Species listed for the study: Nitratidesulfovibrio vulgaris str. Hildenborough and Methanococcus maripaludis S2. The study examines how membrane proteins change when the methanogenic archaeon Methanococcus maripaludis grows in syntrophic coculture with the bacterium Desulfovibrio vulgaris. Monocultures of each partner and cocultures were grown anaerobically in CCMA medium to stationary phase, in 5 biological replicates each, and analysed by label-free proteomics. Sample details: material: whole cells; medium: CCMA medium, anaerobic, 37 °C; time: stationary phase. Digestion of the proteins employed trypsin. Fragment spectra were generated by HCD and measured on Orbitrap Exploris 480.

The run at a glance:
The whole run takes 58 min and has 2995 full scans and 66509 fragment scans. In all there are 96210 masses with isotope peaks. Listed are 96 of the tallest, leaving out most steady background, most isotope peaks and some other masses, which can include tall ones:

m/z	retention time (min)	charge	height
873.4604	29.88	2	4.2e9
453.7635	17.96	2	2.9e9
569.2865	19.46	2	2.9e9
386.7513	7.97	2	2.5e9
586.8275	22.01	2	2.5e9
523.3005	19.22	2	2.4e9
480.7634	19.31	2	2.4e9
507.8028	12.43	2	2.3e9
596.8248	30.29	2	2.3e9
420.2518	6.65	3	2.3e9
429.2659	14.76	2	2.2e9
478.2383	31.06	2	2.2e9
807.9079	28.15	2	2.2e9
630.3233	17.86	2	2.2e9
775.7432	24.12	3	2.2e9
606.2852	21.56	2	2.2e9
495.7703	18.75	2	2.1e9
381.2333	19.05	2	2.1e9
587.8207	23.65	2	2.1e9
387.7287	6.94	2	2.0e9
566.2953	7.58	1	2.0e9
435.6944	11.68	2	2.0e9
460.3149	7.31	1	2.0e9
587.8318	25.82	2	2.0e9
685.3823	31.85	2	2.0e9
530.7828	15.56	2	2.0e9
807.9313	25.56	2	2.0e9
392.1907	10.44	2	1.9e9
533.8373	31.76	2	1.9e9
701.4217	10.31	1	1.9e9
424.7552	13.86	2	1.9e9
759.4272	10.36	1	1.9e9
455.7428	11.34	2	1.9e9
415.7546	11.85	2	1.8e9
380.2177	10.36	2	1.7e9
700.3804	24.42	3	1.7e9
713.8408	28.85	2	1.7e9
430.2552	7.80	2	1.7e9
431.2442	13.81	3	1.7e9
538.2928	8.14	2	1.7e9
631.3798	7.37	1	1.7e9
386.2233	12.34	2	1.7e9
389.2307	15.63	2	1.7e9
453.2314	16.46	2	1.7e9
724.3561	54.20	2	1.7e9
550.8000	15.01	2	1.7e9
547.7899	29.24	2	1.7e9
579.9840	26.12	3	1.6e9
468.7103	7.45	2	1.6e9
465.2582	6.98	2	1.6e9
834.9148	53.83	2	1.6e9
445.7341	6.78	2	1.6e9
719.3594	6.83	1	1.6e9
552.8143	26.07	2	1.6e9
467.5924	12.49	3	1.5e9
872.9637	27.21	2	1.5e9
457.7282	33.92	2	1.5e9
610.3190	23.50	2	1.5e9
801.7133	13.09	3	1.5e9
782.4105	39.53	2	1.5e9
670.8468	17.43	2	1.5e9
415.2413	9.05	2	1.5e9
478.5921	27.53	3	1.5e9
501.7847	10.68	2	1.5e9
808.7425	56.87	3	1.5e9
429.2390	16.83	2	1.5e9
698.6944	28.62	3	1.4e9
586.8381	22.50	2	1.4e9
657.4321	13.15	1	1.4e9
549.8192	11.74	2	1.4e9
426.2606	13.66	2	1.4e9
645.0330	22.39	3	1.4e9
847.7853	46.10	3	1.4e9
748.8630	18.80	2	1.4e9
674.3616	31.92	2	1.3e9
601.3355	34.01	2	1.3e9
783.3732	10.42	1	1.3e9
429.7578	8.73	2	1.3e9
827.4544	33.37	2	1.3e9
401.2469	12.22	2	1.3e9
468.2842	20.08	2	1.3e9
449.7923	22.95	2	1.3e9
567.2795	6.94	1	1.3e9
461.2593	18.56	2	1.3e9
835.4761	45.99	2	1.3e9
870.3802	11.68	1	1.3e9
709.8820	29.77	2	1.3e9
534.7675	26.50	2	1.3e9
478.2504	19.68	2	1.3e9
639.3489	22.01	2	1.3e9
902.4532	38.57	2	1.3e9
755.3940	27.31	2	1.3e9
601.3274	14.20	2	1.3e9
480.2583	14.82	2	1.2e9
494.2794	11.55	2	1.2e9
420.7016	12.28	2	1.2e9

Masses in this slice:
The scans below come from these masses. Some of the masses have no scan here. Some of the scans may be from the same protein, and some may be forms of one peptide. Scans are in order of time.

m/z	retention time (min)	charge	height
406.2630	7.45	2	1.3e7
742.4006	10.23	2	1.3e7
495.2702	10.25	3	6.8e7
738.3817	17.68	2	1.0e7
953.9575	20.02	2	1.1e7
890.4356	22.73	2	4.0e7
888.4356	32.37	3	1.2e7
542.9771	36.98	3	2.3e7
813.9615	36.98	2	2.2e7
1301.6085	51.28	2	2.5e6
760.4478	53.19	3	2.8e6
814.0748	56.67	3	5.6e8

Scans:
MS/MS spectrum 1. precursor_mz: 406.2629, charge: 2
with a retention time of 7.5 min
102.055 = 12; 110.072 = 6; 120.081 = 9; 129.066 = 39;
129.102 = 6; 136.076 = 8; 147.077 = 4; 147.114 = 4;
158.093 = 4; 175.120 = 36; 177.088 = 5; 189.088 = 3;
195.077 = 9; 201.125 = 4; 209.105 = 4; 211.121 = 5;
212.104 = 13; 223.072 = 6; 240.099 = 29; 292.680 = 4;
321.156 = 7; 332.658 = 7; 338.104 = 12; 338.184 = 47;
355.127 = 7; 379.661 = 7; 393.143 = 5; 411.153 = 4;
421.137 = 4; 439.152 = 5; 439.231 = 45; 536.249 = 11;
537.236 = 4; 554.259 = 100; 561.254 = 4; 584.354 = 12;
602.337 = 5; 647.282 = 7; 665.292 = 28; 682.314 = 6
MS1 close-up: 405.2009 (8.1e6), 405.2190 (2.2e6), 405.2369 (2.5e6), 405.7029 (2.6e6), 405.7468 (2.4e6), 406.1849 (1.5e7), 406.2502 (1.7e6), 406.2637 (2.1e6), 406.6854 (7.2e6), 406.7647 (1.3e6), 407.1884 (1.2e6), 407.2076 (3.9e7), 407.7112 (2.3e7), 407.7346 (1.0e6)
ID: no reliable match

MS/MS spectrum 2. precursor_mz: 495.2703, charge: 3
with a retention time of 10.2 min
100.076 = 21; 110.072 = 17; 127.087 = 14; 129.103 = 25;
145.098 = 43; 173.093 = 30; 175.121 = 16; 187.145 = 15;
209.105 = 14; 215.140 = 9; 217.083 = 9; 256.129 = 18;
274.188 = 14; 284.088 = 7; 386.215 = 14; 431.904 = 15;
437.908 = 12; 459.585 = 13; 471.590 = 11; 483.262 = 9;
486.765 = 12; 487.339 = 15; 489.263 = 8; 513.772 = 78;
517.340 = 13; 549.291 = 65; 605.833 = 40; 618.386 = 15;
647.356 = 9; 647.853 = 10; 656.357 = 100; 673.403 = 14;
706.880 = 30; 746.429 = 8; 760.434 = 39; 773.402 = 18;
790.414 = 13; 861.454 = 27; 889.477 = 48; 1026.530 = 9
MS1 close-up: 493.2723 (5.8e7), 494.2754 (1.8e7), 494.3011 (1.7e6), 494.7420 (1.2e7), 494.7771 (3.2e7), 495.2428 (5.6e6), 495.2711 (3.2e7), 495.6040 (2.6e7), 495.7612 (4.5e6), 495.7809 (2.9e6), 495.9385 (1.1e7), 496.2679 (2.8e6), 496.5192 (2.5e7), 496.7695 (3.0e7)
ID: ATTLAHESGEALKR
Assignment confidence: 0.99
From: Methyl-accepting chemotaxis protein (DVU_3082, Q726M4, Nitratidesulfovibrio vulgaris)
Matched peaks:
ion	m/z
imm. H	110.072
a(2)	145.098
b(2)	173.093
y(1)	175.121
internal-TL-28	187.145
internal-AH	209.105
internal-TL	215.140
internal-ES	217.083
b(3)-18	256.129
y(12)^3	437.908
y(13)^3	471.590
y(4)	487.339
parent-18^3	489.263
y(9)^2	513.772
y(10)^2	549.291
y(11)^2	605.833
y(12)-18^2	647.356
y(12)-18^2+i	647.853
y(12)^2	656.357
y(6)	673.403
y(13)^2	706.880
y(7)	760.434
y(8)	889.477
y(9)	1026.530

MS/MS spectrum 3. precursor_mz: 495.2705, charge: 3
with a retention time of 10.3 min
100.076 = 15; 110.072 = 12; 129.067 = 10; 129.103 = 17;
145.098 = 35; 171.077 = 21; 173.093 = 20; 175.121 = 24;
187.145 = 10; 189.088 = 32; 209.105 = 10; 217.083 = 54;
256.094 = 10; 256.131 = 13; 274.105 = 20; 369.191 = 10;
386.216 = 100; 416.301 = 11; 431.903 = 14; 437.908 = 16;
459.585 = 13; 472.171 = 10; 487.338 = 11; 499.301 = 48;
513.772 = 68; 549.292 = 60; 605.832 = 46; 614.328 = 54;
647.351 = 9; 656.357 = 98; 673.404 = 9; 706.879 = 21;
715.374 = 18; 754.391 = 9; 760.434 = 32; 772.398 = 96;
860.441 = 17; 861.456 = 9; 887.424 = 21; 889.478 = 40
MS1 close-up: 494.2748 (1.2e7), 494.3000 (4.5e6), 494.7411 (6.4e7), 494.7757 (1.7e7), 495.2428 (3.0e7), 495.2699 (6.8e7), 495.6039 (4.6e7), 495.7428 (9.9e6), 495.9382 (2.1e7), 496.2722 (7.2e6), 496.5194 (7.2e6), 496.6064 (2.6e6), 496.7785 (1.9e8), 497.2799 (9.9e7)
Same precursor as scan 2 and at about the same time. The peaks in common include scan 2's y(7), y(8), y(9)^2, y(10)^2, y(11)^2, y(12)^2, y(12)^3 and y(13)^2.
ID: ATTLAHESGEALKR
Assignment confidence: 0.99
From: Methyl-accepting chemotaxis protein (DVU_3082, Q726M4, Nitratidesulfovibrio vulgaris)
Matched peaks:
ion	m/z
imm. H	110.072
a(2)	145.098
b(2)	173.093
y(1)	175.121
internal-AH	209.105
b(3)-18	256.131
y(3)	416.301
y(12)^3	437.908
y(4)	487.338
y(9)^2	513.772
y(10)^2	549.292
y(11)^2	605.832
y(12)-18^2	647.351
y(12)^2	656.357
y(6)	673.404
y(13)^2	706.879
y(7)	760.434
y(8)	889.478
Probable co-eluting peptide: TDGTDIPNR (2+, m/z 494.74): b(2) 217.083, b(3) 274.105, y(3) 386.216, y(4) 499.301, y(5) 614.328, y(6) 715.374, y(7) 772.398, y(8) 887.424

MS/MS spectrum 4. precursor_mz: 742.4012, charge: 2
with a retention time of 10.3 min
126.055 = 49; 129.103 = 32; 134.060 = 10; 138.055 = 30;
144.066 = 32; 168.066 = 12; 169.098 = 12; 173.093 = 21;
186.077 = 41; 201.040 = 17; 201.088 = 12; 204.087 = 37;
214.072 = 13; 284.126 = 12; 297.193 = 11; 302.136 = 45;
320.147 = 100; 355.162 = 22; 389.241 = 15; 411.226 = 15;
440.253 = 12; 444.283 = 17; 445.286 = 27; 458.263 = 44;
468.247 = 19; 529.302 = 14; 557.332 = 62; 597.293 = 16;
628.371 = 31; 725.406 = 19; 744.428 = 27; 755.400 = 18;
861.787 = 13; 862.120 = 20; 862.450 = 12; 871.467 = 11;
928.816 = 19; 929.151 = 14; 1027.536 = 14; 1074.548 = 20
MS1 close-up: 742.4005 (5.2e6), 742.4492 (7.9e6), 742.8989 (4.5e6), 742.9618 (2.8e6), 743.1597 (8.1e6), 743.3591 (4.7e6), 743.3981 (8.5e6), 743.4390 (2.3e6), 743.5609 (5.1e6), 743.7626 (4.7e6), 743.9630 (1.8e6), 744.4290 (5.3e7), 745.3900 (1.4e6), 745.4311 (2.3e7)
ID: ATTLAHESGEALKR
Assignment confidence: 0.45
Competing matches: TTAPEAAPVESVRR (0.05)
From: Methyl-accepting chemotaxis protein (DVU_3082, Q726M4, Nitratidesulfovibrio vulgaris), if the peptide is right
Matched peaks for the leading candidate:
ion	m/z
b(2)	173.093
b(5)-18	440.253
b(5)	458.263
y(8)-18	871.467

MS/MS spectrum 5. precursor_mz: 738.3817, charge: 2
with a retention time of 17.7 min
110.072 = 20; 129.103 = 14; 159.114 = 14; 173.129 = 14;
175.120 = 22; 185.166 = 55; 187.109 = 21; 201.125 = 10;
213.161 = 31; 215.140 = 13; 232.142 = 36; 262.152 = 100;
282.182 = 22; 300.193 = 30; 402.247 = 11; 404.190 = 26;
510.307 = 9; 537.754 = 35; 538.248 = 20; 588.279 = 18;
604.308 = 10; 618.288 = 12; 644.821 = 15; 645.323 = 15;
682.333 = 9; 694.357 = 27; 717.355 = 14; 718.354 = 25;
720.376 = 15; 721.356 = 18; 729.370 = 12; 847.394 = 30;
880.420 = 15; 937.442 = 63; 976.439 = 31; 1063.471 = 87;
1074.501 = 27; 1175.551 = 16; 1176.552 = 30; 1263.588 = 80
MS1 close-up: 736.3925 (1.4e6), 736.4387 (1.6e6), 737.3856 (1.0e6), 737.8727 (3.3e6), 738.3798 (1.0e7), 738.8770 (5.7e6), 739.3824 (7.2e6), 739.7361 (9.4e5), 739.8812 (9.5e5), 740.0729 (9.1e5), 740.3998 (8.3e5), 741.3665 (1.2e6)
ID: IVSLSEENSDQVR
Assignment confidence: 0.90
From: Methyl-accepting chemotaxis protein (DVU_3082, Q726M4, Nitratidesulfovibrio vulgaris)
Matched peaks:
ion	m/z
internal-SL-28	173.129
y(1)	175.120
a(2)	185.166
internal-SL	201.125
b(2)	213.161
b(3)-18	282.182
b(3)	300.193
y(3)	402.247
y(5)	604.308
y(6)	718.354
parent-18^2	729.370
y(7)	847.394
y(8)	976.439
y(9)	1063.471
b(10)	1074.501
y(10)	1176.552
y(11)	1263.588
Probable co-eluting peptide: SVLTHGYVVDGDGR (2+, m/z 737.87): b(2) 187.109, y(2) 232.142, y(4) 404.190, y(6) 618.288, y(7) 717.355, y(8) 880.420, y(9) 937.442, y(11) 1175.551

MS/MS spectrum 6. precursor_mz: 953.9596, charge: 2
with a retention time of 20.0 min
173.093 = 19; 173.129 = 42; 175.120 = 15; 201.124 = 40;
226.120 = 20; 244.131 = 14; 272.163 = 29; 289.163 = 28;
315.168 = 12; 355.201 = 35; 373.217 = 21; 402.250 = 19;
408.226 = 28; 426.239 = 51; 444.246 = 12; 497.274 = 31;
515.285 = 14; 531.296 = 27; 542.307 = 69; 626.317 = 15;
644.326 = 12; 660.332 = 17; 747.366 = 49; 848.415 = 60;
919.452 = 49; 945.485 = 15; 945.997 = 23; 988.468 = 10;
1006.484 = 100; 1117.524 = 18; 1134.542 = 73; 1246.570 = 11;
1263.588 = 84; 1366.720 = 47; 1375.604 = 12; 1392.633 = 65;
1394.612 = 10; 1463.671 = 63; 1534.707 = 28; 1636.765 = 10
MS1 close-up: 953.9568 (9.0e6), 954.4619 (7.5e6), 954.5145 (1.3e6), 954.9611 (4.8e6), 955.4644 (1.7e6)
ID: SIATAAEQ[Deamidated]QSATSEEINR
Assignment confidence: 0.98
From: Methyl-accepting chemotaxis protein (DVU_3082, Q726M4, Nitratidesulfovibrio vulgaris)
Matched peaks:
ion	m/z
internal-AT	173.093
a(2)	173.129
y(1)	175.120
b(2)	201.124
internal-ATA-18	226.120
internal-ATA	244.131
b(3)	272.163
y(2)	289.163
internal-ATAA	315.168
b(4)-18	355.201
y(3)	402.250
b(5)-18	426.239
b(5)	444.246
b(6)-18	497.274
b(6)	515.285
y(4)	531.296
b(7)-18	626.317
b(7)	644.326
y(5)	660.332
y(6)	747.366
y(7)	848.415
y(8)	919.452
b(10)	988.468
y(9)	1006.484
y(10)-17	1117.524
y(10)	1134.542
y(11)-17	1246.570
y(11)	1263.588
y(12)-17	1375.604
y(12)	1392.633
y(13)	1463.671
y(14)	1534.707

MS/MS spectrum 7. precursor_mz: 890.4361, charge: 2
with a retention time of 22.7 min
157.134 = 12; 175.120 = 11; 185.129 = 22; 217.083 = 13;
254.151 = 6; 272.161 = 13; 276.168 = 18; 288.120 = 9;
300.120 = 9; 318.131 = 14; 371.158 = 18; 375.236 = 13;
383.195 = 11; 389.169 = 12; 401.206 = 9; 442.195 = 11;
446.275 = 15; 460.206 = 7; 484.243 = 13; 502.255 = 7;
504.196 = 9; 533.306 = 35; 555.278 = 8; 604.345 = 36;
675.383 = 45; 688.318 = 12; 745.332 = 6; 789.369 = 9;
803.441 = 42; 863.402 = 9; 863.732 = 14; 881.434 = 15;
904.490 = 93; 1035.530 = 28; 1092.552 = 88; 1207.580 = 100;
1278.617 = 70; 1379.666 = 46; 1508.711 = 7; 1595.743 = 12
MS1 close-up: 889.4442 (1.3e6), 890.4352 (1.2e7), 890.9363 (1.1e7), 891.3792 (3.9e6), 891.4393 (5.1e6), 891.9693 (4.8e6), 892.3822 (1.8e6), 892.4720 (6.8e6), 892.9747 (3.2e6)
ID: IASETADGMTQAASAVTR
Assignment confidence: 0.99
From: Methyl-accepting chemotaxis protein (DVU_3082, Q726M4, Nitratidesulfovibrio vulgaris)
Matched peaks:
ion	m/z
a(2)	157.134
y(1)	175.120
b(2)	185.129
internal-SE	217.083
b(3)-18	254.151
b(3)	272.161
y(2)	276.168
internal-ASE	288.120
internal-SET-18	300.120
internal-SET	318.131
y(3)	375.236
b(4)-18	383.195
internal-ASET	389.169
b(4)	401.206
y(4)	446.275
b(5)-18	484.243
b(5)	502.255
y(5)	533.306
b(6)-18	555.278
y(6)	604.345
y(7)	675.383
b(7)	688.318
y(16)-18^2	789.369
y(8)	803.441
parent-18^2	881.434
y(9)	904.490
y(10)	1035.530
y(11)	1092.552
y(12)	1207.580
y(13)	1278.617
y(14)	1379.666
y(15)	1508.711
y(16)	1595.743

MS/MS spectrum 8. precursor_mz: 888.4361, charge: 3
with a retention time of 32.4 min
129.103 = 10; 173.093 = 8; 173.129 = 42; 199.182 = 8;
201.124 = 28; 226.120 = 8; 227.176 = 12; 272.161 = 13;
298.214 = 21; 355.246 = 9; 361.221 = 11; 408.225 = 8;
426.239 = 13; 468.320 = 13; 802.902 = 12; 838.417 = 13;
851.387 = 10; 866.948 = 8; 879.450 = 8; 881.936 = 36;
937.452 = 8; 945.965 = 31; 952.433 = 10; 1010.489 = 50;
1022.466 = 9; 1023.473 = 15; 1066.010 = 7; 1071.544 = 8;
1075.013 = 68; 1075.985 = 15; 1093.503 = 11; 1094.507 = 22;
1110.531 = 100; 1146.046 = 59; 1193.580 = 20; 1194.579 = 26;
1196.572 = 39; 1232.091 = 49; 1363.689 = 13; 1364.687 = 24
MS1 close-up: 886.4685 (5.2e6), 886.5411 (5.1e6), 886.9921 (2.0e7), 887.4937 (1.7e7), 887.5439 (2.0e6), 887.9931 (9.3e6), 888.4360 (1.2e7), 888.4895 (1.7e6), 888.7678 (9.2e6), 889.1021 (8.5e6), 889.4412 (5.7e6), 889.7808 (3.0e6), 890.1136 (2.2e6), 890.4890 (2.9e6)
ID: SIATAAEQ[Deamidated]QSATSEEINRAVEDVSR
Assignment confidence: 0.95
Competing matches: SIATAAEQQ[Deamidated]SATSEEINRAVEDVSR (0.05)
From: Methyl-accepting chemotaxis protein (DVU_3082, Q726M4, Nitratidesulfovibrio vulgaris)
Matched peaks for the leading candidate:
ion	m/z
internal-AT	173.093
a(2)	173.129
b(2)	201.124
b(3)	272.161
y(3)	361.221
b(5)-18	426.239
y(14)^2	802.902
y(15)^2	838.417
y(16)^2	881.936
y(17)-17^2	937.452
y(17)^2	945.965
y(18)^2	1010.489
y(19)-18^2	1066.010
y(19)^2	1075.013
y(20)^2	1110.531
y(21)^2	1146.046
y(22)^2	1196.572
y(23)^2	1232.091

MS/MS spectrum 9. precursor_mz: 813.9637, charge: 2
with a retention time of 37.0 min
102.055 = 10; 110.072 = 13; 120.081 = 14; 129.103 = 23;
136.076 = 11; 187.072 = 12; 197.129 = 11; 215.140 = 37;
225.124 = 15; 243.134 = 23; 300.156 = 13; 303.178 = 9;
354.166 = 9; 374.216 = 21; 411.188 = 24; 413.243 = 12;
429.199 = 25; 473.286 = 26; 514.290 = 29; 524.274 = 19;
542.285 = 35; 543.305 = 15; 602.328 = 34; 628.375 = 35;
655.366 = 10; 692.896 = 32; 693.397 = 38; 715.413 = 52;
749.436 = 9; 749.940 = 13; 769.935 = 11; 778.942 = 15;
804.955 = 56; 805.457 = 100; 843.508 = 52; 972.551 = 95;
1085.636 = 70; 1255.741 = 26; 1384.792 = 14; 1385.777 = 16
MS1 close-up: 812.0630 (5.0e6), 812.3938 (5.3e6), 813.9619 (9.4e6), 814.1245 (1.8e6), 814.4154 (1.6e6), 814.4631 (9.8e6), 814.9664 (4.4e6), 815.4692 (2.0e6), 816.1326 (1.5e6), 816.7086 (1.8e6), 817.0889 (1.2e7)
ID: ELEGLIEKLEVAGRA
Assignment confidence: 0.99
From: Methyl-accepting chemotaxis protein (DVU_3082, Q726M4, Nitratidesulfovibrio vulgaris)
Matched peaks:
ion	m/z
a(1)	102.055
internal-EG	187.072
a(2)	215.140
b(2)-18	225.124
b(2)	243.134
internal-LEG	300.156
y(3)	303.178
b(3)-18	354.166
y(4)	374.216
b(4)-18	411.188
internal-LEGL	413.243
b(4)	429.199
y(5)	473.286
a(5)	514.290
b(5)-18	524.274
b(5)	542.285
y(6)	602.328
y(12)^2	628.375
b(6)	655.366
y(13)^2	692.896
y(13)^2+i	693.397
y(7)	715.413
y(14)^2	749.436
y(14)^2+i	749.940
parent-18^2	804.955
parent-18^2+i	805.457
y(8)	843.508
y(9)	972.551
y(10)	1085.636
y(12)	1255.741
y(13)	1384.792

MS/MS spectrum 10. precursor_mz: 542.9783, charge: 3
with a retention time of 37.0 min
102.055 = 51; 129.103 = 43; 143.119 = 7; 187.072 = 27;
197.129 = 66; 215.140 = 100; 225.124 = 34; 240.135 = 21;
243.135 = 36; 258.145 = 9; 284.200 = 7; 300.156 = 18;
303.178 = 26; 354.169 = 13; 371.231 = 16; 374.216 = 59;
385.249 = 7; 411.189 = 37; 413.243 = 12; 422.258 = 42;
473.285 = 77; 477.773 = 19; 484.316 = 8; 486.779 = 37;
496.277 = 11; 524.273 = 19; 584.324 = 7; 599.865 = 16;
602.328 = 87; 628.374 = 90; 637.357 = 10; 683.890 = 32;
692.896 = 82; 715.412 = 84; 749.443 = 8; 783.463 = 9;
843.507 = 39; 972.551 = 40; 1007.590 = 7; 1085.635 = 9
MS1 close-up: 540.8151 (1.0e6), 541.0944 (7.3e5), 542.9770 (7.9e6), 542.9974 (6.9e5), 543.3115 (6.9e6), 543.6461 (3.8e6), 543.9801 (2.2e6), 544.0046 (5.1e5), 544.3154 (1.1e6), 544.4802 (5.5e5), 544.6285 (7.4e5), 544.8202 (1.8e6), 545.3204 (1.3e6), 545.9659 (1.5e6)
Same neutral mass as scan 9, at another charge and at about the same time. Shared peaks include scan 9's y(6), y(7), y(8), y(9), y(10), y(12)^2, y(13)^2 and y(14)^2.
ID: ELEGLIEKLEVAGRA
Assignment confidence: 0.99
From: Methyl-accepting chemotaxis protein (DVU_3082, Q726M4, Nitratidesulfovibrio vulgaris)
Matched peaks:
ion	m/z
a(1)	102.055
internal-EG	187.072
a(2)	215.140
b(2)-18	225.124
internal-EK-18	240.135
b(2)	243.135
internal-EK	258.145
internal-GLI	284.200
internal-LEG	300.156
y(3)	303.178
b(3)-18	354.169
internal-IEK	371.231
y(4)	374.216
b(4)-18	411.189
internal-LEGL	413.243
y(8)^2	422.258
y(5)	473.285
y(9)-18^2	477.773
internal-LIEK	484.316
y(9)^2	486.779
b(5)-18	524.273
y(11)^2	599.865
y(6)	602.328
y(12)^2	628.374
b(6)-18	637.357
y(13)-18^2	683.890
y(13)^2	692.896
y(7)	715.412
y(14)^2	749.443
y(8)	843.507
y(9)	972.551
b(9)-18	1007.590
y(10)	1085.635

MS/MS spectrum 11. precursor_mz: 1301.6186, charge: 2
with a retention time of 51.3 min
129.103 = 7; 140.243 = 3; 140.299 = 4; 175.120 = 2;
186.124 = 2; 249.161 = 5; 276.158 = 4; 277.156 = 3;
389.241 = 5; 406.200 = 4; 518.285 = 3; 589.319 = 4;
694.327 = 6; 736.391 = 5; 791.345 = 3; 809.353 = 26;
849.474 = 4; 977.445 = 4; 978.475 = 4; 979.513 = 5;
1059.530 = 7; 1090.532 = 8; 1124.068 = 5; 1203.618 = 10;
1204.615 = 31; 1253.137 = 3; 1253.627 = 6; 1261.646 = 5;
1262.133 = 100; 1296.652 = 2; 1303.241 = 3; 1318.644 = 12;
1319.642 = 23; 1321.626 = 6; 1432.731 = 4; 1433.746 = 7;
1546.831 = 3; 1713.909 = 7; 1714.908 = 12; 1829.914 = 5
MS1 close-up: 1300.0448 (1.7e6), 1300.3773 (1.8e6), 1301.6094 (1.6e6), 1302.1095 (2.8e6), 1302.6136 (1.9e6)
ID: no reliable match

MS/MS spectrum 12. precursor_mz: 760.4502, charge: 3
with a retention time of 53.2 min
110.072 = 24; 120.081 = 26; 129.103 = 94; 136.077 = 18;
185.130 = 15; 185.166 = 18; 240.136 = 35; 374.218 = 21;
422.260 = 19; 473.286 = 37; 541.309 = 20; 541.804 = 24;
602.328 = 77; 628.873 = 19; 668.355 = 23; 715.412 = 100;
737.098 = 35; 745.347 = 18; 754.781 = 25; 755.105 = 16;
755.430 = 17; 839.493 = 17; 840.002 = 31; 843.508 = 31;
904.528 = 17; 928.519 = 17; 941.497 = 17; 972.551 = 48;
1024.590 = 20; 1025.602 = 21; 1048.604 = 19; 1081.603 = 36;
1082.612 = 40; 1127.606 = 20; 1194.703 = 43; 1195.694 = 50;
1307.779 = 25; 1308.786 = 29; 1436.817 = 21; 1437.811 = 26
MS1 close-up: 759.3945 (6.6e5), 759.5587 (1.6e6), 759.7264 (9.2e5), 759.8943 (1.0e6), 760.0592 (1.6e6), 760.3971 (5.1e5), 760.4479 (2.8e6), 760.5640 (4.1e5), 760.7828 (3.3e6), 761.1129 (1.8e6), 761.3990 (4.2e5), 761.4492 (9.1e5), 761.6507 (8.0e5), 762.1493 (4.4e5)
Against scan 10, this peptide measures about 652.42 Da heavier. The peaks in common include scan 10's y(4), y(5), y(6), y(7), y(8), y(8)^2 and y(9).
ID: LAQLARELEGLIEKLEVAGRA
Assignment confidence: 0.99
From: Methyl-accepting chemotaxis protein (DVU_3082, Q726M4, Nitratidesulfovibrio vulgaris)
Matched peaks:
ion	m/z
b(2)	185.130
y(4)	374.218
y(8)^2	422.260
y(5)	473.286
b(10)^2	541.309
y(6)	602.328
y(7)	715.412
parent-17^3	754.781
b(15)^2	839.493
b(15)^2+i	840.002
y(8)	843.508
y(9)	972.551
b(9)	1024.590
b(10)	1081.603
b(10)+i	1082.612
b(11)	1194.703
b(12)	1307.779
b(12)+i	1308.786
b(13)	1436.817
b(13)+i	1437.811

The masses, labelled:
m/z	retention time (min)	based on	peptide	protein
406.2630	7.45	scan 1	unassigned	-
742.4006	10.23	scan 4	ATTLAHESGEALKR (only a guess)	Methyl-accepting chemotaxis protein (Q726M4), if the peptide is right
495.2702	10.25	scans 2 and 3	ATTLAHESGEALKR	Methyl-accepting chemotaxis protein (Q726M4)
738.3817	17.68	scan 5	IVSLSEENSDQVR	Methyl-accepting chemotaxis protein (Q726M4)
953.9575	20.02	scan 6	SIATAAEQ[Deamidated]QSATSEEINR	Methyl-accepting chemotaxis protein (Q726M4)
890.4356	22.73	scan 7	IASETADGMTQAASAVTR	Methyl-accepting chemotaxis protein (Q726M4)
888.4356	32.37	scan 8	SIATAAEQ[Deamidated]QSATSEEINRAVEDVSR (site uncertain)	Methyl-accepting chemotaxis protein (Q726M4)
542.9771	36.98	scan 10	ELEGLIEKLEVAGRA	Methyl-accepting chemotaxis protein (Q726M4)
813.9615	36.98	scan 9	ELEGLIEKLEVAGRA	Methyl-accepting chemotaxis protein (Q726M4)
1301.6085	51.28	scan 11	unassigned	-
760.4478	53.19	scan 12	LAQLARELEGLIEKLEVAGRA	Methyl-accepting chemotaxis protein (Q726M4)
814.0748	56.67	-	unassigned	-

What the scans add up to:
- Scans 2, 3, 5, 6, 7, 8, 9, 10 and 12: 7 peptides of Methyl-accepting chemotaxis protein (DVU_3082, Q726M4, Nitratidesulfovibrio vulgaris). These scans cover residues 497-587 of its 587 residues. Scan 4 may belong here too.